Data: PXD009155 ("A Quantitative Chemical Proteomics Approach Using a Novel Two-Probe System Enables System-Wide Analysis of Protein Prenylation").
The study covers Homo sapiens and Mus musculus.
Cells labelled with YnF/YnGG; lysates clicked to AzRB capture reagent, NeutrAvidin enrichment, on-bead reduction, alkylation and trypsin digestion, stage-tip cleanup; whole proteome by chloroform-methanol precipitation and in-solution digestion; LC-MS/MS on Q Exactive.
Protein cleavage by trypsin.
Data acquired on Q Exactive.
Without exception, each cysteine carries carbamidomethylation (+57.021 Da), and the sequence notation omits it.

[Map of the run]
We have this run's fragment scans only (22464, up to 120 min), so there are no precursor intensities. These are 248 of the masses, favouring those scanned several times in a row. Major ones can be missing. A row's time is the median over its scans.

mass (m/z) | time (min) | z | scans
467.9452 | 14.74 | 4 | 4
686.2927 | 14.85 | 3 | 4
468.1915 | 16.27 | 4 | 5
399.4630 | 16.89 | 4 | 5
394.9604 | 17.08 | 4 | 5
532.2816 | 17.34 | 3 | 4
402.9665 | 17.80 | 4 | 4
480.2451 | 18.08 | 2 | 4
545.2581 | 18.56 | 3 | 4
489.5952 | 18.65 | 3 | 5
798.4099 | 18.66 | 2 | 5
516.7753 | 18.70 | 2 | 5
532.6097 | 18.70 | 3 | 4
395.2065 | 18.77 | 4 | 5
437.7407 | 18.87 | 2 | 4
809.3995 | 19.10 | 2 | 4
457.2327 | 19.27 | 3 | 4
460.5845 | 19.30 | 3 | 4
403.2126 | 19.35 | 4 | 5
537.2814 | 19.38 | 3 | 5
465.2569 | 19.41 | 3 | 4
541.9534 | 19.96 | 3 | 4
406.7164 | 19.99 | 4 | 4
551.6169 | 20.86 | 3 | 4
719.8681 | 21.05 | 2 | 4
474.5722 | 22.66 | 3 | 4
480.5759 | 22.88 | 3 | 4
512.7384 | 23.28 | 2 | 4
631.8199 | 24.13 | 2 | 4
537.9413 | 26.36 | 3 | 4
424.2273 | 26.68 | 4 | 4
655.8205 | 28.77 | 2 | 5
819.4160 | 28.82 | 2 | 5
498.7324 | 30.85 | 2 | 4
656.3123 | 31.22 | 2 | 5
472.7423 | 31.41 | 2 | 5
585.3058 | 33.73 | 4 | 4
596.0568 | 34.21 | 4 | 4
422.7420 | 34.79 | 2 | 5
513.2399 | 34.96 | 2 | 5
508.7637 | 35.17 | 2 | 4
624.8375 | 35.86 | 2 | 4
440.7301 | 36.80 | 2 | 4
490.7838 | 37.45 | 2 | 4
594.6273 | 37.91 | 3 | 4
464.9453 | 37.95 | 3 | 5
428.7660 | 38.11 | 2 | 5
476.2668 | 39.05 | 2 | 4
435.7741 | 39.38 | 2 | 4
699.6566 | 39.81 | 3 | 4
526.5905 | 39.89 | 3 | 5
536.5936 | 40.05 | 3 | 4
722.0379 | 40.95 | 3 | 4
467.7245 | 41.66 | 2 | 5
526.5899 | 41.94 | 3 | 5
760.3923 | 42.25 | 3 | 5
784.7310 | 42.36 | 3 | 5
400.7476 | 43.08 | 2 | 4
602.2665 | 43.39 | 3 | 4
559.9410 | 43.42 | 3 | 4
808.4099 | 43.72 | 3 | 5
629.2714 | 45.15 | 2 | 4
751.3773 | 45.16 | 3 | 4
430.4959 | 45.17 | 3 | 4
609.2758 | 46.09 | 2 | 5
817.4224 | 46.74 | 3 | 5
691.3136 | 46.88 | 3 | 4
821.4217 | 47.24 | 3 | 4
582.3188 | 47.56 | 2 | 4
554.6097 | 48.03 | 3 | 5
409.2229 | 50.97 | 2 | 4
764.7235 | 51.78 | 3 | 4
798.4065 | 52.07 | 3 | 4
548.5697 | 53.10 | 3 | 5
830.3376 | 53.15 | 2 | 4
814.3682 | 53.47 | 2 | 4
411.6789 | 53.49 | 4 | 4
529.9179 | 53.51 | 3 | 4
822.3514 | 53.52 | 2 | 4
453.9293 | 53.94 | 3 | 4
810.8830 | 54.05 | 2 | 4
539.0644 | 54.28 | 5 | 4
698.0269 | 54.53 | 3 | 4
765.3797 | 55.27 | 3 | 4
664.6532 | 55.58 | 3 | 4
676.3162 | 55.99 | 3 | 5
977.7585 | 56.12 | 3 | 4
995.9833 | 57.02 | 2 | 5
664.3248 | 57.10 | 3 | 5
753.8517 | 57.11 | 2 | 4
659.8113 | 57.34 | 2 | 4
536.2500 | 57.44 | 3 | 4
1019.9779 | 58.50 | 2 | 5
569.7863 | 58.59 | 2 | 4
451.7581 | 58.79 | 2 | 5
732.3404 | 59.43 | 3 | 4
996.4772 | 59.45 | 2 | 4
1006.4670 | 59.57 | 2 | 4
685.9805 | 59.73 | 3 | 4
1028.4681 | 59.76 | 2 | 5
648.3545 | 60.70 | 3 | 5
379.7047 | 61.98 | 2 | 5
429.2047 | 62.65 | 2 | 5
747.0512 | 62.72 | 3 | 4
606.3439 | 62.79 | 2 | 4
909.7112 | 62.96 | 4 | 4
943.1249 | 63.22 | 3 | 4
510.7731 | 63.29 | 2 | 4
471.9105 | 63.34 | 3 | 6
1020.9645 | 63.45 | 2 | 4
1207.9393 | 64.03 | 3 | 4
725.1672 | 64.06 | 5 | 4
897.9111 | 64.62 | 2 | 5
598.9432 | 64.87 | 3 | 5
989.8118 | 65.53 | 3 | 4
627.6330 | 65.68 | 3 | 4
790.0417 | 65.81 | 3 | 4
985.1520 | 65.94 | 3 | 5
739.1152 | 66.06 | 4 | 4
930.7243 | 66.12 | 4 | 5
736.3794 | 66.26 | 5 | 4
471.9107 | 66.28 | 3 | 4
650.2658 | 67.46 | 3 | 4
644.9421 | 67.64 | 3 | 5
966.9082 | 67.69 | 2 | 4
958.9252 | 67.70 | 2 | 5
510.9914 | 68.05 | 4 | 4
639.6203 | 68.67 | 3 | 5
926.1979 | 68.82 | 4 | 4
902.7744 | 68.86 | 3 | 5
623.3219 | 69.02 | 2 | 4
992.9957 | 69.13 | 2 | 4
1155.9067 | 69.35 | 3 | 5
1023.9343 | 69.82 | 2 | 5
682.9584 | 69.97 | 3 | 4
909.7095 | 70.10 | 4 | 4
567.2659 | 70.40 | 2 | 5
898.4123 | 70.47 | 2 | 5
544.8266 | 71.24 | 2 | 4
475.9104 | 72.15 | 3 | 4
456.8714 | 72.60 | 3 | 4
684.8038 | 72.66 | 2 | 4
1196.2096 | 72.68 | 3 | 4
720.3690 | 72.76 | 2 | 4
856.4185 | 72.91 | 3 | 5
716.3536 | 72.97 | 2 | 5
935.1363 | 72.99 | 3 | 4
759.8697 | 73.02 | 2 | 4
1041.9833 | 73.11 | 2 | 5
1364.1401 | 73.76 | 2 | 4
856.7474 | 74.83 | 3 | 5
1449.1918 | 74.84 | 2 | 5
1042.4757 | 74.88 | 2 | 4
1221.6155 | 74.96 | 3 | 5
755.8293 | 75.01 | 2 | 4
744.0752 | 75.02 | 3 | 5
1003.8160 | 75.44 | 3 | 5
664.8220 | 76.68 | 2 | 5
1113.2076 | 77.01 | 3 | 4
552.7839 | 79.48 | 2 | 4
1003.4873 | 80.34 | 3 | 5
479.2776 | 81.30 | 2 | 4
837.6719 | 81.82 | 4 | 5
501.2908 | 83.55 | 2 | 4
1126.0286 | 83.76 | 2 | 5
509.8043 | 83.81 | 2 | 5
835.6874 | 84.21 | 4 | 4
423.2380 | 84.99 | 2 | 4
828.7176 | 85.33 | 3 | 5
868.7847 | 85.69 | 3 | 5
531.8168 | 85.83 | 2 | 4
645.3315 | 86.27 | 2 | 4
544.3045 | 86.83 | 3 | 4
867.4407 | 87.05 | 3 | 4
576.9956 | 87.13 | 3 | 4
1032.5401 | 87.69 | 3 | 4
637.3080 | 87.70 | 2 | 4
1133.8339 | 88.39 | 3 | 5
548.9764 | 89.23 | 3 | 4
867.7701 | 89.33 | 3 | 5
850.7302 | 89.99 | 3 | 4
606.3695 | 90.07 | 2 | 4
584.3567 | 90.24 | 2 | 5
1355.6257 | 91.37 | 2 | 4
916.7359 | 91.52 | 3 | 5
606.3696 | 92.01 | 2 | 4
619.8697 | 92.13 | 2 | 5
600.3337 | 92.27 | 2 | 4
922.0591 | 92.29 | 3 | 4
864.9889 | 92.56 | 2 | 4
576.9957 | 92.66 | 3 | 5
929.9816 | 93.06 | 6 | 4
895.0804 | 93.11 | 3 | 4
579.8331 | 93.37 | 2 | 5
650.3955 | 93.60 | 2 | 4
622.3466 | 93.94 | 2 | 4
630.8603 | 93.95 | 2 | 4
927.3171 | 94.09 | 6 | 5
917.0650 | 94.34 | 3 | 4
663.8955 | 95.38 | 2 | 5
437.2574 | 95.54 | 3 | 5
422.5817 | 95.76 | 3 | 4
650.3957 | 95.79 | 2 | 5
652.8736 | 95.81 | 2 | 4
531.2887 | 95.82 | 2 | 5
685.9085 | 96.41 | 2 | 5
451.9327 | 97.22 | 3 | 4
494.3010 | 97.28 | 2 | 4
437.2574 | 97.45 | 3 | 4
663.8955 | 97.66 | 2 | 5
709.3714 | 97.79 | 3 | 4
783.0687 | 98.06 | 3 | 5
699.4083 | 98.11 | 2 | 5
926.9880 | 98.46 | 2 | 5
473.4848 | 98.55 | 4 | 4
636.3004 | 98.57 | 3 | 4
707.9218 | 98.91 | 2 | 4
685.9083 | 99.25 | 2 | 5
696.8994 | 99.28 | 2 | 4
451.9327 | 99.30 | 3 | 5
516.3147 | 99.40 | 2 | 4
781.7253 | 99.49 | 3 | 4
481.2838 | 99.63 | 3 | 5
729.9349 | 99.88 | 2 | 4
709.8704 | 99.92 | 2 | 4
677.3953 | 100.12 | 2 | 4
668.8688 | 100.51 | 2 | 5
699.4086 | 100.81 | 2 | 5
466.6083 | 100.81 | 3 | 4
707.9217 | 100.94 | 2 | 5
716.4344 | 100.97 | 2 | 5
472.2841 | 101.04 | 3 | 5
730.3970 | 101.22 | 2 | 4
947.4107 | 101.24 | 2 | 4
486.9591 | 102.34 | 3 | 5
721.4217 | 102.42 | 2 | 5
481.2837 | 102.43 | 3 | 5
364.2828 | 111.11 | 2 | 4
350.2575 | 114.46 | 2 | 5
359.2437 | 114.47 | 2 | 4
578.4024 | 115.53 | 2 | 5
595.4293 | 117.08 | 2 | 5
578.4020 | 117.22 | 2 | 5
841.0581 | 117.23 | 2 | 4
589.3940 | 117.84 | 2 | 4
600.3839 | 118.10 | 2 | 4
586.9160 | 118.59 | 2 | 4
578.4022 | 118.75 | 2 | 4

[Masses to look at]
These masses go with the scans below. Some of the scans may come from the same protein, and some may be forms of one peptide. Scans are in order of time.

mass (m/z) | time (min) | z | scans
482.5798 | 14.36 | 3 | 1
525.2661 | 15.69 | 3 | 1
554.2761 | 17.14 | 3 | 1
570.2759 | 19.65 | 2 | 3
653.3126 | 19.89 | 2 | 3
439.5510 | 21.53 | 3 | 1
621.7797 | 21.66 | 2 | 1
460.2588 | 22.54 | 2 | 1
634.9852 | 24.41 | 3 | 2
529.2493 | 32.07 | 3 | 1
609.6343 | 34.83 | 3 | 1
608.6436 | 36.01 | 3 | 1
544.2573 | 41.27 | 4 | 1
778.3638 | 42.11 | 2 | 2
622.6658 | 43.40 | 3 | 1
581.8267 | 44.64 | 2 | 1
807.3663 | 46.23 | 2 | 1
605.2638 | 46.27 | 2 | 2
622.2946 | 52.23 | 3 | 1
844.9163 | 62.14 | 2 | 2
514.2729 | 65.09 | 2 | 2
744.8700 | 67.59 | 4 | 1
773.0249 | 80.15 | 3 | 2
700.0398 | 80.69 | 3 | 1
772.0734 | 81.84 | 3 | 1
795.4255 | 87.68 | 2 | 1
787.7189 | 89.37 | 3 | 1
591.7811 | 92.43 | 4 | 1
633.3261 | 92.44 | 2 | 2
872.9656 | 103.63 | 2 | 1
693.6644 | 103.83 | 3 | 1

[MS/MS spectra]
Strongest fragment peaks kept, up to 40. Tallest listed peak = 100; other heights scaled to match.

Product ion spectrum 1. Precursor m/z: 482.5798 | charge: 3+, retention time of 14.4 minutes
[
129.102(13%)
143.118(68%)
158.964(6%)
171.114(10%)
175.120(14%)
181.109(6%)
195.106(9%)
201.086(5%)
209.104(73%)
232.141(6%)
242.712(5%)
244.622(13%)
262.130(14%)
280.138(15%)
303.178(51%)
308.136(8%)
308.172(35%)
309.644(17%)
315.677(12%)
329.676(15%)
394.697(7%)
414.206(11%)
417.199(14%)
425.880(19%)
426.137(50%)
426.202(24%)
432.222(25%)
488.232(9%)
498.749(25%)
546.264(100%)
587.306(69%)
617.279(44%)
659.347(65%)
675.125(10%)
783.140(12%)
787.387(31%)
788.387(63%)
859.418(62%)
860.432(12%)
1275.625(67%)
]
ID: AVHAAHAEINEAGR
Posterior probability: 99%
Source protein: Ovalbumin (SERPINB14, P01012, Gallus gallus), a common contaminant
Explained peaks: 546.26 -> y5, 209.10 -> HA internal, 587.31 -> b6, 143.12 -> a2, 1275.63 -> y12, 659.35 -> y6, 788.39 -> y7, 859.42 -> y8, 303.18 -> y3, 308.17 -> b3, 787.39 -> b8, 498.75 -> y9²⁺, 432.22 -> y4, 425.88 -> y12³⁺, 329.68 -> b7²⁺, 417.20 -> HAAH internal, 175.12 -> y1, 414.21 -> y4-H2O, 171.11 -> b2, 394.70 -> y7²⁺, 181.11 -> HA-CO internal, 232.14 -> y2, 201.09 -> AE internal

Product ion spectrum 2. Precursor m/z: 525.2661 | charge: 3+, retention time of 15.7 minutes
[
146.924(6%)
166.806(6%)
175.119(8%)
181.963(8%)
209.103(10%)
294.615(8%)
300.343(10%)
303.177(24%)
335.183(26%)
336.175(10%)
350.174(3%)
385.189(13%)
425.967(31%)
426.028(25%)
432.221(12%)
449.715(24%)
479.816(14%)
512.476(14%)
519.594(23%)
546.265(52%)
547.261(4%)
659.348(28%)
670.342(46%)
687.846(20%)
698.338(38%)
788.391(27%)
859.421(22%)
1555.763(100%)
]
Compared with scan 1, the neutral mass is about 128.06 Da heavier. The peaks in common include that scan's y1, y3, y4, y5, y6, y7 and y8.
ID: QAVHAAHAEINEAGR
Posterior probability: 99%
Source protein: Ovalbumin (SERPINB14, P01012, Gallus gallus), a common contaminant
Explained peaks: 546.27 -> y5, 698.34 -> b7-NH3, 659.35 -> y6, 788.39 -> y7, 303.18 -> y3, 449.72 -> b9-NH3²⁺, 519.59 -> p-NH3³⁺, 859.42 -> y8, 687.85 -> y13²⁺, 385.19 -> b8-NH3²⁺, 432.22 -> y4, 209.10 -> HA internal, 175.12 -> y1

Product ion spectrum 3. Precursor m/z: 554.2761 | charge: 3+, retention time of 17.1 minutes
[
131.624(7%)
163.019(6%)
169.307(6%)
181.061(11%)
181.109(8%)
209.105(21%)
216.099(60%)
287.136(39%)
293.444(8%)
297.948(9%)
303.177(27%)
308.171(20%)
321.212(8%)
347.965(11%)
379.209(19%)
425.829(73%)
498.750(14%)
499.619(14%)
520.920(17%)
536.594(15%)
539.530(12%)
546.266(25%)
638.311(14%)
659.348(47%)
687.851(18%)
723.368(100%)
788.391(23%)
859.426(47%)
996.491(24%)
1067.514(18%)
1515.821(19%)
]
Compared with scan 2, this peptide measures about 87.03 Da heavier. Recurring here: scan 2's y3, y5, y6, y7, y8 and y13²⁺.
ID: SQAVHAAHAEINEAGR
Posterior probability: 99%
Source protein: Ovalbumin (SERPINB14, P01012, Gallus gallus), a common contaminant
Explained peaks: 723.37 -> y14²⁺, 216.10 -> b2, 859.43 -> y8, 659.35 -> y6, 287.14 -> b3, 303.18 -> y3, 546.27 -> y5, 996.49 -> y9, 788.39 -> y7, 209.11 -> HA internal, 308.17 -> AVH internal, 379.21 -> AVHA internal, 1067.51 -> y10, 687.85 -> y13²⁺, 638.31 -> y12²⁺, 498.75 -> y9²⁺, 181.11 -> HA-CO internal

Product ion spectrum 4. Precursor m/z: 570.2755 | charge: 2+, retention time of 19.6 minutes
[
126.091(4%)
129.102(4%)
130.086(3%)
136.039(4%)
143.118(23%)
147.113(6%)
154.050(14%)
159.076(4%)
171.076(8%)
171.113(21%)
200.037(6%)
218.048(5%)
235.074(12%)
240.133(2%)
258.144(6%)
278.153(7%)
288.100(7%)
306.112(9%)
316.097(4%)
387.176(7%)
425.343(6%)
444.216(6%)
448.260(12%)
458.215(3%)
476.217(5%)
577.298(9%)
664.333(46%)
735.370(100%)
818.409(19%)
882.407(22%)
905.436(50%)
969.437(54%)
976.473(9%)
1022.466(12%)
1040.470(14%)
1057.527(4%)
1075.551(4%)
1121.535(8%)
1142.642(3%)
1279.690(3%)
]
ID: VASM[+15.9949]ASEK[+42.0106]MK
Posterior probability: 90%
Source protein: Ovalbumin (SERPINB14, P01012, Gallus gallus), a common contaminant
Explained peaks: 735.37 -> y6, 969.44 -> y8, 905.44 -> y8-CH4SO, 664.33 -> y5, 143.12 -> a2, 882.41 -> y7, 171.11 -> b2, 818.41 -> y7-CH4SO, 1040.47 -> y9, 448.26 -> y3, 1022.47 -> y9-H2O, 235.07 -> SM[+15.9949] internal, 976.47 -> y9-CH4SO, 306.11 -> ASM[+15.9949] internal, 577.30 -> y4, 288.10 -> ASM[+15.9949]-H2O internal, 278.15 -> y2, 258.14 -> b3, 147.11 -> y1, 476.22 -> b5, 159.08 -> AS internal, 129.10 -> y1-H2O, 126.09 -> immonium K(ac)-NH3, 130.09 -> y1-NH3, 240.13 -> b3-H2O

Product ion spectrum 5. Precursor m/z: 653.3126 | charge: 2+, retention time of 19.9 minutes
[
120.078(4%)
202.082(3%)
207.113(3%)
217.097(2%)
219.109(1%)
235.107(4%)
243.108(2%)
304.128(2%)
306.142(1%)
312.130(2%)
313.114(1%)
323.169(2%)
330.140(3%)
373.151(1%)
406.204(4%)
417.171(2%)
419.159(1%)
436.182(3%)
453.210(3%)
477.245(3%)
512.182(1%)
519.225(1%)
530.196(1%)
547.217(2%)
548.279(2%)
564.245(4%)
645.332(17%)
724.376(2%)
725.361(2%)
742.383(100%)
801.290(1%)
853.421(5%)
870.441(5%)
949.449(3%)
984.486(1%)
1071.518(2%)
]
ID: FSSNQPPAAGSSR
Posterior probability: 99%
Source protein: Inverted formin-2 (INF2, Q27J81)
Explained peaks: 742.38 -> y8, 645.33 -> y7, 870.44 -> y9, 853.42 -> y9-NH3, 235.11 -> b2, 564.25 -> b5, 406.20 -> y4, 477.25 -> y5, 207.11 -> a2, 436.18 -> b4, 330.14 -> SNQ internal, 202.08 -> SN internal, 547.22 -> b5-NH3, 243.11 -> NQ internal, 417.17 -> SSNQ internal, 1071.52 -> y11, 725.36 -> y8-NH3, 304.13 -> b3-H2O, 323.17 -> y7²⁺, 217.10 -> b2-H2O, 724.38 -> y8-H2O, 312.13 -> SNQ-H2O internal, 548.28 -> y6, 984.49 -> y10, 419.16 -> b4-NH3

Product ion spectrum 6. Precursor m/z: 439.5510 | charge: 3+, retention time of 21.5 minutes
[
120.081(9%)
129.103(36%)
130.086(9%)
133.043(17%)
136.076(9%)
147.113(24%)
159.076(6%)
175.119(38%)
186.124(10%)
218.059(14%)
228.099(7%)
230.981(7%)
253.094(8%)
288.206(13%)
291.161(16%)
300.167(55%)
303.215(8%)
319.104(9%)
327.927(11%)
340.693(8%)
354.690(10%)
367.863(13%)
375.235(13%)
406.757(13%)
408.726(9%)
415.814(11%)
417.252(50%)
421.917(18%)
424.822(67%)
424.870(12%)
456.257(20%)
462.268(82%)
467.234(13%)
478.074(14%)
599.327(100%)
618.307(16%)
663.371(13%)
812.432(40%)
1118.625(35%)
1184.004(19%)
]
ID: CGTSVNVHSSLR
Posterior probability: 99%
Source protein: Ovalbumin (SERPINB14, P01012, Gallus gallus), a common contaminant
Explained peaks: 599.33 -> y5, 462.27 -> y4, 300.17 -> y5²⁺, 812.43 -> y7, 175.12 -> y1, 456.26 -> y8²⁺, 133.04 -> a1, 291.16 -> y5-H2O²⁺, 218.06 -> b2, 375.24 -> y3, 288.21 -> y2, 319.10 -> b3, 340.69 -> y6-H2O²⁺, 159.08 -> GT internal

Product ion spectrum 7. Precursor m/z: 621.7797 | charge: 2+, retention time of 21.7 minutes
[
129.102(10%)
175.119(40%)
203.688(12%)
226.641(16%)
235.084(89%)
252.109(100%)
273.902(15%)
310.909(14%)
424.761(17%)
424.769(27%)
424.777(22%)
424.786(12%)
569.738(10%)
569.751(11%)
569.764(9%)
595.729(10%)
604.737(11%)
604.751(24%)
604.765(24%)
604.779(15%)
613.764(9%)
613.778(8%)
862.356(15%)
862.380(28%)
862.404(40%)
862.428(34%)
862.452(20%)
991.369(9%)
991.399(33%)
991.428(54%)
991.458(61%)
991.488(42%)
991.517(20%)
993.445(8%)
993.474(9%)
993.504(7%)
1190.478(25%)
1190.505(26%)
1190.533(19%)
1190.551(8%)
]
ID: unassigned

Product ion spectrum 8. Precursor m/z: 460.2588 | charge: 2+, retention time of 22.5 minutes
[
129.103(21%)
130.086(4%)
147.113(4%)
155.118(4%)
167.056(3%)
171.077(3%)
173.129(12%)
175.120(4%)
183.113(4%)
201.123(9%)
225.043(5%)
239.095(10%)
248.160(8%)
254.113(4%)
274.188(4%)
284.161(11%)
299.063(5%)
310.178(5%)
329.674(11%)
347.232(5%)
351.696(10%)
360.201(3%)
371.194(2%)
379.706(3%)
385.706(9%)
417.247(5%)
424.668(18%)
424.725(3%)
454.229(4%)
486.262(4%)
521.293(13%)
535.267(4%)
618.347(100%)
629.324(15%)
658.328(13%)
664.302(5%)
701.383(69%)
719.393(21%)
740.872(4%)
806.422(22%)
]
ID: LSTPSSVTK
Posterior probability: 99%
Source protein: Zinc finger CCCH-type antiviral protein 1 (ZC3HAV1, Q7Z2W4)
Explained peaks: 618.35 -> y6, 701.38 -> y7-H2O, 806.42 -> y8, 129.10 -> y1-H2O, 719.39 -> y7, 521.29 -> y5, 173.13 -> a2, 284.16 -> b3-H2O, 201.12 -> b2, 248.16 -> y2, 347.23 -> y3, 147.11 -> y1, 183.11 -> b2-H2O, 130.09 -> y1-NH3, 486.26 -> b5, 360.20 -> y7²⁺, 371.19 -> PSSV internal

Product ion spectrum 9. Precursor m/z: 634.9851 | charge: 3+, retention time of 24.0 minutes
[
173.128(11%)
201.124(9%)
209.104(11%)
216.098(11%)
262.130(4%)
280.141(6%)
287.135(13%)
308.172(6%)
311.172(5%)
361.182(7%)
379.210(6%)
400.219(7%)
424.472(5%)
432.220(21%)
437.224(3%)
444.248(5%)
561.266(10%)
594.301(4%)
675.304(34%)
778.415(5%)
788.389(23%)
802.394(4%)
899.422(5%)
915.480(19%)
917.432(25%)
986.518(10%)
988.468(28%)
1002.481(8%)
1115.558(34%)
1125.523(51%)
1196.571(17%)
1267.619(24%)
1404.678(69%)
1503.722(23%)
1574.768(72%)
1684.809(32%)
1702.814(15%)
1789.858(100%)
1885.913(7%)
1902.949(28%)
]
ID: ISQAVHAAHAEINEAGRE
Posterior probability: 99%
Source protein: Ovalbumin (SERPINB14, P01012, Gallus gallus), a common contaminant
Explained peaks: 1789.86 -> y17, 1574.77 -> y15, 1125.52 -> y10, 1115.56 -> b11, 675.30 -> y6, 1684.81 -> y16-H2O, 988.47 -> y9, 1902.95 -> p, 917.43 -> y8, 788.39 -> y7, 1503.72 -> y14, 432.22 -> y4, 915.48 -> b9, 1196.57 -> y11, 1702.81 -> y16, 287.14 -> y2-NH3, 216.10 -> SQ internal, 209.10 -> HA internal, 173.13 -> a2, 986.52 -> b10, 561.27 -> y5, 201.12 -> b2, 400.22 -> b4, 361.18 -> y3, 379.21 -> AVHA internal, 280.14 -> HAA internal, 308.17 -> AVH internal, 311.17 -> b3-H2O, 899.42 -> y8-H2O, 778.42 -> b8

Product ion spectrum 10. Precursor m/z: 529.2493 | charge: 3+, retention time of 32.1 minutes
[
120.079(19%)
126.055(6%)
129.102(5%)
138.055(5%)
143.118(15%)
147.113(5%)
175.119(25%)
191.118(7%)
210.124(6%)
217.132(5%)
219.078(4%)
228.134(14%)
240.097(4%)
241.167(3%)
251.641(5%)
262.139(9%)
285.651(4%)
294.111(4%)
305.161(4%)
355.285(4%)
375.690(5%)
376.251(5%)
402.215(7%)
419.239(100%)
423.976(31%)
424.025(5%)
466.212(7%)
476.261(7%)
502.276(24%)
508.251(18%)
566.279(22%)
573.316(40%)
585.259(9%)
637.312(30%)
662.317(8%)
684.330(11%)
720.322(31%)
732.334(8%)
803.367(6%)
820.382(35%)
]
ID: AFK[+14.0157]DEDTQAM[+15.9949]PFR
Posterior probability: 50%
Close rivals: AFKD[+14.0157]EDTQAM[+15.9949]PFR, probability 20%; AFKDED[+14.0157]TQAM[+15.9949]PFR, probability 10%; AFKDE[+14.0157]DTQAM[+15.9949]PFR, probability 10%
The site of the modification is ambiguous.
Source protein: Ovalbumin (SERPINB14, P01012, Gallus gallus), a common contaminant
Explained peaks under the best match: 419.24 -> y3, 573.32 -> y5-CH4SO, 720.32 -> b6, 637.31 -> y5, 175.12 -> y1, 502.28 -> y4-CH4SO, 566.28 -> y4, 120.08 -> immonium F, 684.33 -> y11²⁺, 191.12 -> a2, 466.21 -> b8-H2O²⁺, 402.22 -> y3-NH3, 210.12 -> y3²⁺, 803.37 -> b7-H2O, 305.16 -> y2-NH3, 219.08 -> AM[+15.9949] internal

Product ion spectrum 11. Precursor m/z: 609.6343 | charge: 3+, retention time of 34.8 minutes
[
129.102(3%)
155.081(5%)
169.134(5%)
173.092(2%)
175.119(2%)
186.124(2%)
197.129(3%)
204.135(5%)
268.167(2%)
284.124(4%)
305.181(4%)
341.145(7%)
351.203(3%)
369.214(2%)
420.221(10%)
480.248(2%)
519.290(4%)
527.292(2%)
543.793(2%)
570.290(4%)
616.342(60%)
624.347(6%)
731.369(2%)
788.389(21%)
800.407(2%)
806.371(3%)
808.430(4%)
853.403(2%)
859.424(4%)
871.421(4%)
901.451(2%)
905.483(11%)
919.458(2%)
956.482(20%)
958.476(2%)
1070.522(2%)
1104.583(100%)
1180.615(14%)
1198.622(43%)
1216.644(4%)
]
ID: ATEPVATSNPAGDPVGSTR
Posterior probability: 99%
Source protein: Inverted formin-2 (INF2, Q27J81)
Explained peaks: 616.34 -> y6, 788.39 -> y8, 956.48 -> y10, 420.22 -> y4, 341.15 -> PAGD internal, 155.08 -> b2-H2O, 284.12 -> b3-H2O, 519.29 -> y5, 859.42 -> y9, 570.29 -> PVATSN internal, 871.42 -> b9, 173.09 -> b2, 268.17 -> PVA internal, 369.21 -> PVAT internal, 731.37 -> y7, 175.12 -> y1, 853.40 -> b9-H2O, 1070.52 -> y11, 480.25 -> b5-H2O

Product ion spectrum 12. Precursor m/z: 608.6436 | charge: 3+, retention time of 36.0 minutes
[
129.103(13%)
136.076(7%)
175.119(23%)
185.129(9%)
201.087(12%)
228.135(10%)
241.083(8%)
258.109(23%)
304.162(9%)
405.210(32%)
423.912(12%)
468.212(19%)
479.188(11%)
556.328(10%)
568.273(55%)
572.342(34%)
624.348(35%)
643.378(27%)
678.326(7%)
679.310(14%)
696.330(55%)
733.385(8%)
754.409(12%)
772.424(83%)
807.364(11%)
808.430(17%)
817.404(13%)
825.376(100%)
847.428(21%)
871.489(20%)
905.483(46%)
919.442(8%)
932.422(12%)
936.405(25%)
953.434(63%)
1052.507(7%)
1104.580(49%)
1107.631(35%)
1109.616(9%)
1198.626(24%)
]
ID: KVSASVAEVQEQYTER
Posterior probability: 99%
Source protein: Inverted formin-2 (INF2, Q27J81)
Explained peaks: 825.38 -> y6, 772.42 -> b8, 953.43 -> y7, 696.33 -> y5, 568.27 -> y4, 572.34 -> b6, 405.21 -> y3, 643.38 -> b7, 936.41 -> y7-NH3, 258.11 -> QE internal, 175.12 -> y1, 871.49 -> b9, 468.21 -> y7-H2O²⁺, 679.31 -> y5-NH3, 201.09 -> AE internal, 754.41 -> b8-H2O, 807.36 -> y6-H2O, 228.14 -> b5-H2O²⁺, 304.16 -> y2, 1052.51 -> y8, 136.08 -> immonium Y, 678.33 -> y5-H2O

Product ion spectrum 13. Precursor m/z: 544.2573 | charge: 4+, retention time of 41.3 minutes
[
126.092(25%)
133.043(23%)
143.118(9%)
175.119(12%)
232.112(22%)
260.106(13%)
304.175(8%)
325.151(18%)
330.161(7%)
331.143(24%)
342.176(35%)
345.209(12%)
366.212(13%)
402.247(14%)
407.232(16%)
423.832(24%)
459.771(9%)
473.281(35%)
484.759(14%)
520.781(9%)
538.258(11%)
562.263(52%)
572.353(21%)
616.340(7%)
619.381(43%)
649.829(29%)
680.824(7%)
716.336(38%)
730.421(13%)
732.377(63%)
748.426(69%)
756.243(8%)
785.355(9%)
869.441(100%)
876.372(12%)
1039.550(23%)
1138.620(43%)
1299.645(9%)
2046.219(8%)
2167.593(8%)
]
ID: FREEPGCCVAVHCVAGLGR
Posterior probability: 99%
Source protein: Protein tyrosine phosphatase type IVA 2 (PTP4A2, Q12974)
Explained peaks: 869.44 -> y8, 732.38 -> y7, 562.26 -> b4, 1138.62 -> y11, 716.34 -> b6, 473.28 -> y5, 649.83 -> y12²⁺, 331.14 -> CVA internal, 1039.55 -> y10, 133.04 -> immonium C(cam), 232.11 -> CV-CO internal, 572.35 -> y6, 484.76 -> y9²⁺, 402.25 -> y4, 260.11 -> CV internal, 876.37 -> b7, 175.12 -> y1, 538.26 -> y15³⁺, 304.18 -> b2, 330.16 -> b5²⁺

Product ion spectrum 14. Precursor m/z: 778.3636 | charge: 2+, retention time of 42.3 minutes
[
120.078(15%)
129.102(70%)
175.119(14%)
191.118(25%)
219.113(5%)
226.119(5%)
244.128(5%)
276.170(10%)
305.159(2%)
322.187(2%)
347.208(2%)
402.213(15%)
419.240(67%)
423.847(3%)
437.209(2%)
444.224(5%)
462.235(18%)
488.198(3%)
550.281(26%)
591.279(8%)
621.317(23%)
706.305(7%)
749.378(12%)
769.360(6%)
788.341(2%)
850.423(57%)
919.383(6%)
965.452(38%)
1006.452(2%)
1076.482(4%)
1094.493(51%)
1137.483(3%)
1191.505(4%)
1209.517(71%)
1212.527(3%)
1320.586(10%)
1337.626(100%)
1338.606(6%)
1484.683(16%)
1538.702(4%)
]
ID: AFKDEDTQAMPFR
Posterior probability: 99%
Source protein: Ovalbumin (SERPINB14, P01012, Gallus gallus), a common contaminant
Explained peaks: 1337.63 -> y11, 1209.52 -> y10, 419.24 -> y3, 850.42 -> y7, 1094.49 -> y9, 965.45 -> y8, 550.28 -> y4, 191.12 -> a2, 621.32 -> y5, 462.24 -> b4, 1484.68 -> y12, 402.21 -> y3-NH3, 175.12 -> y1, 749.38 -> y6, 276.17 -> FK internal, 1320.59 -> y11-NH3, 591.28 -> b5, 706.31 -> b6, 769.36 -> p-H2O²⁺, 444.22 -> b4-H2O, 219.11 -> b2, 244.13 -> KD internal, 1076.48 -> y9-H2O, 1191.51 -> y10-H2O, 488.20 -> KDED internal, 1137.48 -> b10, 347.21 -> b3, 1006.45 -> b9, 322.19 -> y2, 305.16 -> y2-NH3

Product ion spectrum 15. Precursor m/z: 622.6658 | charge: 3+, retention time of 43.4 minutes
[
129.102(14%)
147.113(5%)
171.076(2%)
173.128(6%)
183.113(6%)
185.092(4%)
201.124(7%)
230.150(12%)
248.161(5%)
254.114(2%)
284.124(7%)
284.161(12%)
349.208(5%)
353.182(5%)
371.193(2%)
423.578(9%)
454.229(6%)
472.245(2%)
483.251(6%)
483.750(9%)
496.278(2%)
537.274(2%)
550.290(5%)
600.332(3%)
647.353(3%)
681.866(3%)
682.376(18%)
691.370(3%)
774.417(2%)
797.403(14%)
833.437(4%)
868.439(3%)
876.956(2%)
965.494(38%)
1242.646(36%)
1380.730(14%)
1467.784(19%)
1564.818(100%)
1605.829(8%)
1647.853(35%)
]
Compared with scan 8, this peptide measures about 946.47 Da heavier. The peaks in common include that scan's b2, y1 and y2. Moved by the same mass, divided by the ion's charge: scan 8's y5 to 1467.78 (y14 here), y6 to 1564.82 (y15 here), y7²⁺ to 833.44 (y16²⁺ here).
ID: LSTPSSVTKPAN[+0.9840]SVFTTK
Posterior probability: 99%
Source protein: Zinc finger CCCH-type antiviral protein 1 (ZC3HAV1, Q7Z2W4)
Explained peaks: 1564.82 -> y15, 965.49 -> y9, 1647.85 -> y16-H2O, 1467.78 -> y14, 682.38 -> y6, 797.40 -> y7, 129.10 -> y1-H2O, 1380.73 -> y13, 230.15 -> y2-H2O, 284.16 -> b3-H2O, 201.12 -> b2, 284.12 -> PAN[+0.9840] internal, 173.13 -> a2, 483.25 -> y9²⁺, 183.11 -> b2-H2O, 147.11 -> y1, 349.21 -> y3, 248.16 -> y2, 185.09 -> PS internal, 833.44 -> y16²⁺, 647.35 -> y12²⁺, 868.44 -> y8, 600.33 -> PSSVTK internal, 681.87 -> y13-H2O²⁺, 496.28 -> y4, 876.96 -> y17²⁺, 371.19 -> PSSV internal

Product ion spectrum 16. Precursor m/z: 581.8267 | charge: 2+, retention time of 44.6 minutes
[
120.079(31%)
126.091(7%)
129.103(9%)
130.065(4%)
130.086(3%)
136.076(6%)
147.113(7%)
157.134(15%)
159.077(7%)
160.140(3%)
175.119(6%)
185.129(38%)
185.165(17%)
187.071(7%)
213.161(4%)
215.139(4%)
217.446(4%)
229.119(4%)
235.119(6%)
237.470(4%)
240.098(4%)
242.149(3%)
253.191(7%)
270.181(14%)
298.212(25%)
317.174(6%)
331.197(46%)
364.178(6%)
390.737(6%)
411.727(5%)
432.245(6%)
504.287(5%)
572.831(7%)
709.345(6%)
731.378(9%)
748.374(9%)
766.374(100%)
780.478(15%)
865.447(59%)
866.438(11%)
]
ID: LAIVGGGYTPSK
Posterior probability: 99%
Source protein: Dehydrogenase/reductase SDR family member 9 (DHRS9, Q9BPW9)
Explained peaks: 766.37 -> y8, 865.45 -> y9, 331.20 -> y3, 185.13 -> b2, 298.21 -> b3, 185.17 -> IV-CO internal, 157.13 -> a2, 270.18 -> IVG internal, 129.10 -> y1-H2O, 147.11 -> y1, 432.25 -> y4, 136.08 -> immonium Y, 709.35 -> y7, 213.16 -> IV internal, 130.09 -> y1-NH3

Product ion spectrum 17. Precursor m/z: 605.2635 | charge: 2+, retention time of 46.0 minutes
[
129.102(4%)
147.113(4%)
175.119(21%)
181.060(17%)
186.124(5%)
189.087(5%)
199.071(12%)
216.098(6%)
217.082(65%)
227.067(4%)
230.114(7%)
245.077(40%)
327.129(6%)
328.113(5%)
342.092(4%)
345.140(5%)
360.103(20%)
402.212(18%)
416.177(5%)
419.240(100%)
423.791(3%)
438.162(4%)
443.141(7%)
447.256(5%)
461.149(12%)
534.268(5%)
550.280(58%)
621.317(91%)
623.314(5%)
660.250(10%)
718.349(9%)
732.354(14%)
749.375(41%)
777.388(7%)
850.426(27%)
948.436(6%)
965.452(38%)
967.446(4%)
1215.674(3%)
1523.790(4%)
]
Against scan 14, this peptide measures about 346.20 Da lighter. Recurring here: that scan's y1, y3, y4, y5, y6, y7 and y8. Shifted by that mass: scan 14's b5 to 245.08 (b2 here), b6 to 360.10 (b3 here), b9 to 660.25 (b6 here).
ID: DEDTQAMPFR
Posterior probability: 99%
Source protein: Ovalbumin (SERPINB14, P01012, Gallus gallus), a common contaminant
Explained peaks: 419.24 -> y3, 621.32 -> y5, 217.08 -> a2, 550.28 -> y4, 749.38 -> y6, 245.08 -> b2, 965.45 -> y8, 850.43 -> y7, 175.12 -> y1, 360.10 -> b3, 402.21 -> y3-NH3, 732.35 -> y6-NH3, 461.15 -> b4, 660.25 -> b6, 443.14 -> b4-H2O, 230.11 -> TQ internal, 327.13 -> DTQ-H2O internal, 345.14 -> DTQ internal, 416.18 -> DTQA internal, 227.07 -> b2-H2O, 342.09 -> b3-H2O

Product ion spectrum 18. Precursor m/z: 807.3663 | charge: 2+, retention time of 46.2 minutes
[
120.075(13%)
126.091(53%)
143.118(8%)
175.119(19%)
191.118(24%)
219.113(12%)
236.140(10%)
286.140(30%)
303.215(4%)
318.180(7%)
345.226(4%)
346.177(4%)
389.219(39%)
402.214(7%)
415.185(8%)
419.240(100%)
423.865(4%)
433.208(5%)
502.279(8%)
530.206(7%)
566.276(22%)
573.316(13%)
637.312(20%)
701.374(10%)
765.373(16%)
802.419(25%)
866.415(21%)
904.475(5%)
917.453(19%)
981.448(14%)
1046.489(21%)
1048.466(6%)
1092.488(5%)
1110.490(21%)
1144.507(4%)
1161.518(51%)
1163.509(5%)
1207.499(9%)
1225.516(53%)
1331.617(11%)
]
Relative to scan 14, this peptide measures about 58.01 Da heavier. The peaks in common include scan 14's b2, y1 and y3.
ID: AFK[+42.0106]DEDTQAM[+15.9949]PFR
Posterior probability: 90%
Source protein: Ovalbumin (SERPINB14, P01012, Gallus gallus), a common contaminant
Explained peaks: 419.24 -> y3, 126.09 -> immonium K(ac)-NH3, 1225.52 -> y10, 1161.52 -> y10-CH4SO, 389.22 -> b3, 286.14 -> K[+42.0106]D internal, 802.42 -> y7-CH4SO, 191.12 -> a2, 566.28 -> y4, 1046.49 -> y9-CH4SO, 866.42 -> y7, 1110.49 -> y9, 637.31 -> y5, 917.45 -> y8-CH4SO, 175.12 -> y1, 765.37 -> y6, 981.45 -> y8, 573.32 -> y5-CH4SO, 219.11 -> b2, 1331.62 -> y11-CH4SO, 701.37 -> y6-CH4SO, 1207.50 -> y10-H2O, 415.19 -> K[+42.0106]DE internal, 502.28 -> y4-CH4SO, 143.12 -> immonium K(ac), 318.18 -> FK[+42.0106] internal, 402.21 -> y3-NH3, 530.21 -> K[+42.0106]DED internal, 1048.47 -> b9, 433.21 -> FK[+42.0106]D internal, 1092.49 -> y9-H2O

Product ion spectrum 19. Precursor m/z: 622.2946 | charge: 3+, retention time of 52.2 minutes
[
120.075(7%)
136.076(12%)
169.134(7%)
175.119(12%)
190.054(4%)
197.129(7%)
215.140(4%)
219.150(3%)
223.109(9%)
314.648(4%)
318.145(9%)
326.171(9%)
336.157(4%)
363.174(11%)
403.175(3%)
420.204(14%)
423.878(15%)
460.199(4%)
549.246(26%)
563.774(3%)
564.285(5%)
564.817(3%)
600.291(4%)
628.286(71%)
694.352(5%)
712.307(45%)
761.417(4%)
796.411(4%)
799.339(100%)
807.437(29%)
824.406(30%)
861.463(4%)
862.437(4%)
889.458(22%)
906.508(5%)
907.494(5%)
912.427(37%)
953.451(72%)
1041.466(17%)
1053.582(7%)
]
ID: [+42.0106]-M[+15.9949]NRPAPVEISYENMR
Posterior probability: 99%
Source protein: Protein tyrosine phosphatase type IVA 2 (PTP4A2, Q12974)
Explained peaks: 799.34 -> y6, 953.45 -> b8, 628.29 -> b5, 712.31 -> y5, 912.43 -> y7, 824.41 -> b7, 549.25 -> y4, 889.46 -> b8-CH4SO, 1041.47 -> y8, 420.20 -> y3, 175.12 -> y1, 136.08 -> immonium Y, 363.17 -> b6²⁺, 326.17 -> PVE internal, 197.13 -> PV internal, 169.13 -> PV-CO internal, 564.29 -> b5-CH4SO, 460.20 -> b3, 314.65 -> b5²⁺, 796.41 -> a7, 190.05 -> b1, 600.29 -> a5, 403.18 -> y3-NH3

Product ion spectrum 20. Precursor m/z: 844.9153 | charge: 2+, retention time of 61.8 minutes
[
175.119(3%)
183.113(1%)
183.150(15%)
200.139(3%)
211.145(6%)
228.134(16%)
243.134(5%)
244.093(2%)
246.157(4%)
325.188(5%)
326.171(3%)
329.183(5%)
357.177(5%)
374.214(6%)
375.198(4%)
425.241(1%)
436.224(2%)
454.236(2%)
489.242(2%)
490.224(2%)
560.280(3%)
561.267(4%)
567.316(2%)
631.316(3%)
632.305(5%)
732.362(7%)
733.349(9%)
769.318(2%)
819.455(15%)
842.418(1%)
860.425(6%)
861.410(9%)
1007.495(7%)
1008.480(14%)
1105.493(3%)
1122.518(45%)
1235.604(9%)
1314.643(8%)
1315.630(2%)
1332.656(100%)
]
ID: GGLEPIN[+0.9840]FQTAADQAR
Posterior probability: 65%
Close rivals: GGLEPINFQ[+0.9840]TAADQAR, probability 15%; GGLEPINFQTAADQ[+0.9840]AR, probability 15%
The site of the modification is ambiguous.
Source protein: Ovalbumin (SERPINB14, P01012, Gallus gallus), a common contaminant
Explained peaks under the best match: 1332.66 -> y12, 1122.52 -> y10, 228.13 -> b3, 183.15 -> PI-CO internal, 1235.60 -> y11, 1314.64 -> y12-H2O, 1007.50 -> y9, 732.36 -> y7, 374.21 -> y3, 211.15 -> PI internal, 860.43 -> y8, 357.18 -> b4, 243.13 -> LE internal, 329.18 -> a4, 246.16 -> y2, 1105.49 -> y10-NH3, 175.12 -> y1, 326.17 -> PIN[+0.9840] internal, 631.32 -> y6, 560.28 -> y5, 200.14 -> a3, 567.32 -> b6, 1315.63 -> b13, 454.24 -> b5, 436.22 -> b5-H2O, 244.09 -> DQ internal, 489.24 -> y4, 842.42 -> y8-H2O

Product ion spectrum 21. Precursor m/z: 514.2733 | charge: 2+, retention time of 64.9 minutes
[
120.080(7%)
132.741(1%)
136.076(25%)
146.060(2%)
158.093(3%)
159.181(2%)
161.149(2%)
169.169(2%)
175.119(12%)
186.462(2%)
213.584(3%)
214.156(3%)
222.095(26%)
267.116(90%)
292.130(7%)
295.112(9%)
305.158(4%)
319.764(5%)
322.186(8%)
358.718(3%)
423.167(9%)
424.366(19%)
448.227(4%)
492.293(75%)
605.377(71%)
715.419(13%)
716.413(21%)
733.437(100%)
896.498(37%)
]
ID: MYQIGLFR
Posterior probability: 99%
Source protein: Ovalbumin (SERPINB14, P01012, Gallus gallus), a common contaminant
Explained peaks: 733.44 -> y6, 267.12 -> a2, 492.29 -> y4, 605.38 -> y5, 896.50 -> y7, 136.08 -> immonium Y, 716.41 -> y6-NH3, 175.12 -> y1, 295.11 -> b2, 423.17 -> b3, 322.19 -> y2, 120.08 -> immonium F, 292.13 -> YQ internal, 305.16 -> y2-NH3, 158.09 -> y1-NH3

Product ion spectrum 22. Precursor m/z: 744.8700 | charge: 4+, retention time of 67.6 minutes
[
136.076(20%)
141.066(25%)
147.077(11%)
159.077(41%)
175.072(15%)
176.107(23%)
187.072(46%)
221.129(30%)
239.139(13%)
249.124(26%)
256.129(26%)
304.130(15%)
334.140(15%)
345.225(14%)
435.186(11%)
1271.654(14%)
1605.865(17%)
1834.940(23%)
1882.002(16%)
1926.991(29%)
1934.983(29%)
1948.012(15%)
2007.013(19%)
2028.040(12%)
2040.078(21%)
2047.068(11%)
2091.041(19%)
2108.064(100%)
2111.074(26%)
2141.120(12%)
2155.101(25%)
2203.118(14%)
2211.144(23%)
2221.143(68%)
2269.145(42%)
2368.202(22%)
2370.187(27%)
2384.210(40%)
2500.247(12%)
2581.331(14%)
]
ID: no reliable match

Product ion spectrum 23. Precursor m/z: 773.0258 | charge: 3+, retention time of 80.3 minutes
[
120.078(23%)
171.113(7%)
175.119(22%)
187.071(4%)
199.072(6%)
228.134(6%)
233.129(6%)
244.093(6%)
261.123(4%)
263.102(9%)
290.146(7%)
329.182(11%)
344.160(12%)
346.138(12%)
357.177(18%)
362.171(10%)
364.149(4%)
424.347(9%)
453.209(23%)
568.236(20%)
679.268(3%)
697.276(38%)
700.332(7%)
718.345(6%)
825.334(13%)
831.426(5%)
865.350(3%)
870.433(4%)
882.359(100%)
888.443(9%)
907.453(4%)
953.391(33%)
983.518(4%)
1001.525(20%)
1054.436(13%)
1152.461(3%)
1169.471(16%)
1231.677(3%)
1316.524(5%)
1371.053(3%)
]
ID: IGGEPYTLGLFDTAGQEDYDR
Posterior probability: 99%
Source protein: Cell division control protein 42 homolog (CDC42, P60953)
Explained peaks: 882.36 -> y7, 697.28 -> y5, 953.39 -> y8, 453.21 -> y3, 175.12 -> y1, 1001.53 -> b10, 568.24 -> y4, 357.18 -> b4, 1169.47 -> y10, 825.33 -> y6, 1054.44 -> y9, 344.16 -> PYT-H2O internal, 346.14 -> FDT-H2O internal, 329.18 -> a4, 362.17 -> PYT internal, 888.44 -> b9, 263.10 -> FD internal, 700.33 -> b7-H2O, 290.15 -> y2, 171.11 -> b2, 233.13 -> PY-CO internal, 244.09 -> GGE internal, 718.35 -> b7, 228.13 -> b3, 1316.52 -> y11, 831.43 -> b8, 187.07 -> GE internal, 983.52 -> b10-H2O, 870.43 -> b9-H2O, 261.12 -> PY internal, 364.15 -> FDT internal, 679.27 -> y5-H2O

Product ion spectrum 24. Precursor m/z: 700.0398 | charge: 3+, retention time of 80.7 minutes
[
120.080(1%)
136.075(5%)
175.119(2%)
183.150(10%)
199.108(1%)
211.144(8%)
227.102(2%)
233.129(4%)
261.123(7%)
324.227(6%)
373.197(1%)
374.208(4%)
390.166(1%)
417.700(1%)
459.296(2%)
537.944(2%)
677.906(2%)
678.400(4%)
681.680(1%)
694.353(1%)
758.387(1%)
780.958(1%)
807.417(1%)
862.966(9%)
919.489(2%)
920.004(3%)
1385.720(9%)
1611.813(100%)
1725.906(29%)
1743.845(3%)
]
ID: YPILPEYLQCVK[+14.0157]ELYR
Posterior probability: 25%
Close rivals: YPILPEYLQCVKE[+14.0157]LYR, probability 10%
The site of the modification is ambiguous.
Source protein: Ovalbumin (SERPINB14, P01012, Gallus gallus), a common contaminant, if the peptide is right
Explained peaks under the best match: 1611.81 -> y12, 183.15 -> PI-CO internal, 1385.72 -> y10, 862.97 -> y13²⁺, 211.14 -> PI internal, 261.12 -> b2, 324.23 -> PIL internal, 136.08 -> immonium Y, 374.21 -> b3, 233.13 -> a2, 919.49 -> y14²⁺, 175.12 -> y1, 227.10 -> PE internal, 390.17 -> PEY internal, 694.35 -> p-NH3³⁺, 199.11 -> PE-CO internal

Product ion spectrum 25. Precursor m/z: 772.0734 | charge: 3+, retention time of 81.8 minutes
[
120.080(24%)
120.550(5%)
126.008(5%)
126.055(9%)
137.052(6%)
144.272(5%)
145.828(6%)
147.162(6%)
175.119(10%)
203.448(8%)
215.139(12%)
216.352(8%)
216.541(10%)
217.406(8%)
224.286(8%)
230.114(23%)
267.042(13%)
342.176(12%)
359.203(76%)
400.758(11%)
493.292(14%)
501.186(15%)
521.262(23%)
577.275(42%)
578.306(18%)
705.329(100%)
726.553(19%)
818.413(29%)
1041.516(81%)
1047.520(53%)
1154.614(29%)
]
ID: LQHICELFIITQLQSMPSR
Posterior probability: 90%
Source protein: Rho-related BTB domain-containing protein 3 (RHOBTB3, O94955)
Explained peaks: 705.33 -> y6, 1041.52 -> b8, 359.20 -> y3, 1047.52 -> y9, 577.28 -> y5, 818.41 -> y7, 120.08 -> immonium F, 230.11 -> TQ internal, 521.26 -> b8²⁺, 215.14 -> IT internal, 342.18 -> y3-NH3, 175.12 -> y1

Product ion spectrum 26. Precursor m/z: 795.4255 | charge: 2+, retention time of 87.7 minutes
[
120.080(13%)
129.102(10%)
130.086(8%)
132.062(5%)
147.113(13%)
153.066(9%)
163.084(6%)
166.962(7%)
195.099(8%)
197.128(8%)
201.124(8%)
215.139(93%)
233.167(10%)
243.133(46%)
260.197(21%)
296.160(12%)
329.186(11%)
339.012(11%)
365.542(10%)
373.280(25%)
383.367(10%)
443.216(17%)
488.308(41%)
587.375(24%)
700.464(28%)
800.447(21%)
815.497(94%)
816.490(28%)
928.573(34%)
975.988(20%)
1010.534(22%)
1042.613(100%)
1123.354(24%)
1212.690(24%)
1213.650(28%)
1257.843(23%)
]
ID: ELASM[+15.9949]NLDIVDLLK
Posterior probability: 99%
Source protein: Rho-related BTB domain-containing protein 3 (RHOBTB3, O94955)
Explained peaks: 1042.61 -> y9, 215.14 -> a2, 243.13 -> b2, 488.31 -> y4, 928.57 -> y8, 700.46 -> y6, 373.28 -> y3, 1212.69 -> y11-CH4SO, 587.38 -> y5, 260.20 -> y2, 443.22 -> DIVD internal, 147.11 -> y1, 296.16 -> b3-H2O, 129.10 -> y1-H2O, 130.09 -> y1-NH3

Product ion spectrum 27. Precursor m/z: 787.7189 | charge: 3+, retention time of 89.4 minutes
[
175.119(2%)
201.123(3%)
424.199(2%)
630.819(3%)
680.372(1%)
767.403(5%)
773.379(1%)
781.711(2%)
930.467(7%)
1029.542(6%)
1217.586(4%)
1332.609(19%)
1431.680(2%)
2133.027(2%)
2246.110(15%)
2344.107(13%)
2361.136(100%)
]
ID: DILNQIT[+79.9663]KPNDVYSFSLASR
Posterior probability: 80%
Source protein: Ovalbumin (SERPINB14, P01012, Gallus gallus), a common contaminant, if the peptide is right
Explained peaks: 2361.14 -> p, 1332.61 -> b11, 2246.11 -> y19, 930.47 -> y8, 1029.54 -> y9, 767.40 -> y7, 1217.59 -> b10, 201.12 -> a2, 781.71 -> p-H2O³⁺, 2133.03 -> y18, 175.12 -> y1, 1431.68 -> b12, 680.37 -> y6

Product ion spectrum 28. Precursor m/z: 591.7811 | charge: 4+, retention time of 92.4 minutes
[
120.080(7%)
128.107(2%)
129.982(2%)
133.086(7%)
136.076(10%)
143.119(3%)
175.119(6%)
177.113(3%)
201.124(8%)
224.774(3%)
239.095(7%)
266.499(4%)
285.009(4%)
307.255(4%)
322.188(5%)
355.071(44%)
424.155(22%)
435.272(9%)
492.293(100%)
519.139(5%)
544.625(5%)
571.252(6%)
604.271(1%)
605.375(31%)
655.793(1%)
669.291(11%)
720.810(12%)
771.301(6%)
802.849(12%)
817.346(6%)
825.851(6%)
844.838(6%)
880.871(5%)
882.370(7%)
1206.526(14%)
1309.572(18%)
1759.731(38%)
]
Compared with scan 21, the neutral mass is about 1336.56 Da heavier. Recurring here: that scan's y1, y2, y4 and y5. Moved by the same mass: that scan's b3 to 1759.73 (b14 here).
ID: VTEQES[+79.9663]KPVQMMYQIGLFR
Posterior probability: 75%
Close rivals: VTEQESKPVQMMY[+79.9663]QIGLFR, probability 5%
The site of the modification is ambiguous.
Source protein: Ovalbumin (SERPINB14, P01012, Gallus gallus), a common contaminant
Explained peaks under the best match: 492.29 -> y4, 1759.73 -> b14, 605.38 -> y5, 1206.53 -> b10, 669.29 -> b11²⁺, 136.08 -> immonium Y, 435.27 -> y3, 201.12 -> b2, 882.37 -> b7, 120.08 -> immonium F, 175.12 -> y1, 322.19 -> y2

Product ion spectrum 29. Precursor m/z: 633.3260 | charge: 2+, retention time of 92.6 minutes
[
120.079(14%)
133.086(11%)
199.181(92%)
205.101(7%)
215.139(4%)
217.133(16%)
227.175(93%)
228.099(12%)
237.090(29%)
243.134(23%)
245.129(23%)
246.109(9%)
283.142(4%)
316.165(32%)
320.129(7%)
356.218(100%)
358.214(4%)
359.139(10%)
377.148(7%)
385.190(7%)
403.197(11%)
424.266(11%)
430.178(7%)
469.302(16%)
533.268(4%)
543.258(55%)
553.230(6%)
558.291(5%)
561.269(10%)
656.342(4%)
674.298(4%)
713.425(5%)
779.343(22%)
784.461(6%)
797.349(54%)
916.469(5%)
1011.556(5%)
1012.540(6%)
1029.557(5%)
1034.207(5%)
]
ID: ILELPFASGTMS
Posterior probability: 99%
Source protein: Ovalbumin (SERPINB14, P01012, Gallus gallus), a common contaminant
Explained peaks: 356.22 -> b3, 227.18 -> b2, 199.18 -> a2, 797.35 -> y8, 316.17 -> PFA internal, 237.09 -> y2, 245.13 -> PF internal, 243.13 -> LE internal, 779.34 -> y8-H2O, 217.13 -> PF-CO internal, 469.30 -> b4, 120.08 -> immonium F, 228.10 -> SGT-H2O internal, 403.20 -> PFAS internal, 561.27 -> PFASGT internal, 246.11 -> SGT internal, 377.15 -> y4-H2O, 320.13 -> y3-H2O, 784.46 -> b7, 553.23 -> y6, 1011.56 -> b10-H2O, 713.43 -> b6, 1029.56 -> b10, 358.21 -> LPF internal, 215.14 -> LE-CO internal

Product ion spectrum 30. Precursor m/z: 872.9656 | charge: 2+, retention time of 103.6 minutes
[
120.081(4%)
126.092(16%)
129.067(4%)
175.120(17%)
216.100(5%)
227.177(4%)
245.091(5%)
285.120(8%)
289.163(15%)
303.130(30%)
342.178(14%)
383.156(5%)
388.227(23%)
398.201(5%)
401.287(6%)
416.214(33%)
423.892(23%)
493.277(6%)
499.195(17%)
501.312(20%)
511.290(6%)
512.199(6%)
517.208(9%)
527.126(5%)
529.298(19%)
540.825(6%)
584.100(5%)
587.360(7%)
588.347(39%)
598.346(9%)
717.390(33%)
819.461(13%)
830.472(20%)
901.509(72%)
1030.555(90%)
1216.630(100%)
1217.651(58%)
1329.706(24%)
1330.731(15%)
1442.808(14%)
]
ID: SSQLLWEALESLVNR
Posterior probability: 99%
Source protein: Inverted formin-2 (INF2, Q27J81)
Explained peaks: 1216.63 -> y10, 1030.56 -> y9, 901.51 -> y8, 588.35 -> y5, 416.21 -> b4, 717.39 -> y6, 303.13 -> b3, 1329.71 -> y11, 388.23 -> y3, 501.31 -> y4, 830.47 -> y7, 529.30 -> b5, 175.12 -> y1, 289.16 -> y2, 1442.81 -> y12, 285.12 -> b3-H2O, 511.29 -> b5-H2O, 216.10 -> SQ internal, 398.20 -> b4-H2O, 227.18 -> LL internal

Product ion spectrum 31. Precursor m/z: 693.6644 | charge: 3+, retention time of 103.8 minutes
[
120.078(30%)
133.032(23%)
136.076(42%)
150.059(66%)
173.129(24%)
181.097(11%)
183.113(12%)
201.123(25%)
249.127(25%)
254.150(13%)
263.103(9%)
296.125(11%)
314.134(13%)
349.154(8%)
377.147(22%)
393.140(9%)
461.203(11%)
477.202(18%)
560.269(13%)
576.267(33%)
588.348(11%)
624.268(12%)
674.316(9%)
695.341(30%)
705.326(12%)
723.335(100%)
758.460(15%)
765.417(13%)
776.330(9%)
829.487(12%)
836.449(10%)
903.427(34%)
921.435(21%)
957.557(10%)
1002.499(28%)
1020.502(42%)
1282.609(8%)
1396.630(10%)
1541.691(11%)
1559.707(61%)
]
ID: FPSEYVPTVFDNYAVTVM
Posterior probability: 99%
Source protein: Cell division control protein 42 homolog (CDC42, P60953)
Explained peaks: 723.34 -> b6, 150.06 -> y1, 1559.71 -> b13, 1020.50 -> b9, 136.08 -> immonium Y, 903.43 -> b8-H2O, 576.27 -> PSEYV internal, 120.08 -> immonium F, 695.34 -> a6, 1002.50 -> b9-H2O, 249.13 -> y2, 201.12 -> TV internal, 173.13 -> TV-CO internal, 377.15 -> FDN internal, 921.44 -> b8, 477.20 -> PSEY internal, 560.27 -> PTVFD internal, 314.13 -> PSE internal, 183.11 -> TV-H2O internal, 624.27 -> b5, 705.33 -> b6-H2O, 296.13 -> PSE-H2O internal, 461.20 -> b4, 1541.69 -> b13-H2O, 1396.63 -> b12, 263.10 -> FD internal, 674.32 -> PTVFDN internal, 393.14 -> DNY internal, 1282.61 -> b11, 349.15 -> NYA internal

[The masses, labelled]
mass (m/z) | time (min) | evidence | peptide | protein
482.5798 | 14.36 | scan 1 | AVHAAHAEINEAGR | SERPINB14 of Gallus gallus, a contaminant
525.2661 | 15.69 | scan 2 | QAVHAAHAEINEAGR | SERPINB14 of Gallus gallus, a contaminant
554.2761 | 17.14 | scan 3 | SQAVHAAHAEINEAGR | SERPINB14 of Gallus gallus, a contaminant
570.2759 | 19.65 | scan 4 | VASM[+15.9949]ASEK[+42.0106]MK | SERPINB14 of Gallus gallus, a contaminant
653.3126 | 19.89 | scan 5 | FSSNQPPAAGSSR | INF2
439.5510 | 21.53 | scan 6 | CGTSVNVHSSLR | SERPINB14 of Gallus gallus, a contaminant
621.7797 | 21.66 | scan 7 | unassigned | -
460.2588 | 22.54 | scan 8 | LSTPSSVTK | ZC3HAV1
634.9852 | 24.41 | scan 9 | ISQAVHAAHAEINEAGRE | SERPINB14 of Gallus gallus, a contaminant
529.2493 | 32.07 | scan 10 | AFK[+14.0157]DEDTQAM[+15.9949]PFR (site uncertain) | SERPINB14 of Gallus gallus, a contaminant
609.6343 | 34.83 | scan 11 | ATEPVATSNPAGDPVGSTR | INF2
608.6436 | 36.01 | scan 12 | KVSASVAEVQEQYTER | INF2
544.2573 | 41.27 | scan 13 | FREEPGCCVAVHCVAGLGR | PTP4A2
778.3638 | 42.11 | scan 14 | AFKDEDTQAMPFR | SERPINB14 of Gallus gallus, a contaminant
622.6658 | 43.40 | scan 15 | LSTPSSVTKPAN[+0.9840]SVFTTK | ZC3HAV1
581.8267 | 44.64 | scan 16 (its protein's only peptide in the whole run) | LAIVGGGYTPSK | DHRS9 (rests on one peptide)
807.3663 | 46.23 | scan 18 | AFK[+42.0106]DEDTQAM[+15.9949]PFR | SERPINB14 of Gallus gallus, a contaminant
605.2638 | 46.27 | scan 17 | DEDTQAMPFR | SERPINB14 of Gallus gallus, a contaminant
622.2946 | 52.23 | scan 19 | [+42.0106]-M[+15.9949]NRPAPVEISYENMR | PTP4A2
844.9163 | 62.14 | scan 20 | GGLEPIN[+0.9840]FQTAADQAR (site uncertain) | SERPINB14 of Gallus gallus, a contaminant
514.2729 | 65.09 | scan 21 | MYQIGLFR | SERPINB14 of Gallus gallus, a contaminant
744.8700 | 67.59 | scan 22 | unassigned | -
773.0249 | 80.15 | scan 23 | IGGEPYTLGLFDTAGQEDYDR | CDC42
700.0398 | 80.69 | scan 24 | YPILPEYLQCVK[+14.0157]ELYR (only a guess) | SERPINB14 of Gallus gallus, a contaminant, if the peptide is right
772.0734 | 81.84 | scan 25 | LQHICELFIITQLQSMPSR | RHOBTB3
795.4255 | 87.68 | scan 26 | ELASM[+15.9949]NLDIVDLLK | RHOBTB3
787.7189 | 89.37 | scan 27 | DILNQIT[+79.9663]KPNDVYSFSLASR (uncertain) | SERPINB14 of Gallus gallus, a contaminant, if the peptide is right
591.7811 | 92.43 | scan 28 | VTEQES[+79.9663]KPVQMMYQIGLFR (site uncertain) | SERPINB14 of Gallus gallus, a contaminant
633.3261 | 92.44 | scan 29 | ILELPFASGTMS | SERPINB14 of Gallus gallus, a contaminant
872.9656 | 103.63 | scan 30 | SSQLLWEALESLVNR | INF2
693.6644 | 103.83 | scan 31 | FPSEYVPTVFDNYAVTVM | CDC42

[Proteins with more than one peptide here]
- Scans 1, 2, 3, 4, 6, 9, 10, 14, 17, 18, 20, 21, 28 and 29: 12 peptides of Ovalbumin (SERPINB14, P01012, Gallus gallus), a common contaminant. These scans cover residues 74-85, 128-143, 188-241 and 324-341 of its 386 residues. Scans 24 and 27 may belong here too.
- Scans 5, 11, 12 and 30: 4 peptides of Inverted formin-2 (INF2, Q27J81). These scans cover residues 307-321, 853-868, 1010-1028 and 1116-1128 of its 1249 residues.
- Scans 8 and 15: 2 peptides of Zinc finger CCCH-type antiviral protein 1 (ZC3HAV1, Q7Z2W4). These scans cover residues 589-606 of its 902 residues.
- Scans 13 and 19: 2 peptides of Protein tyrosine phosphatase type IVA 2 (PTP4A2, Q12974). These scans cover residues 1-15 and 89-107 of its 167 residues.
- Scans 23 and 31: 2 peptides of Cell division control protein 42 homolog (CDC42, P60953). These scans cover residues 28-66 of its 191 residues.
- Scans 25 and 26: 2 peptides of Rho-related BTB domain-containing protein 3 (RHOBTB3, O94955). These scans cover residues 506-538 of its 611 residues.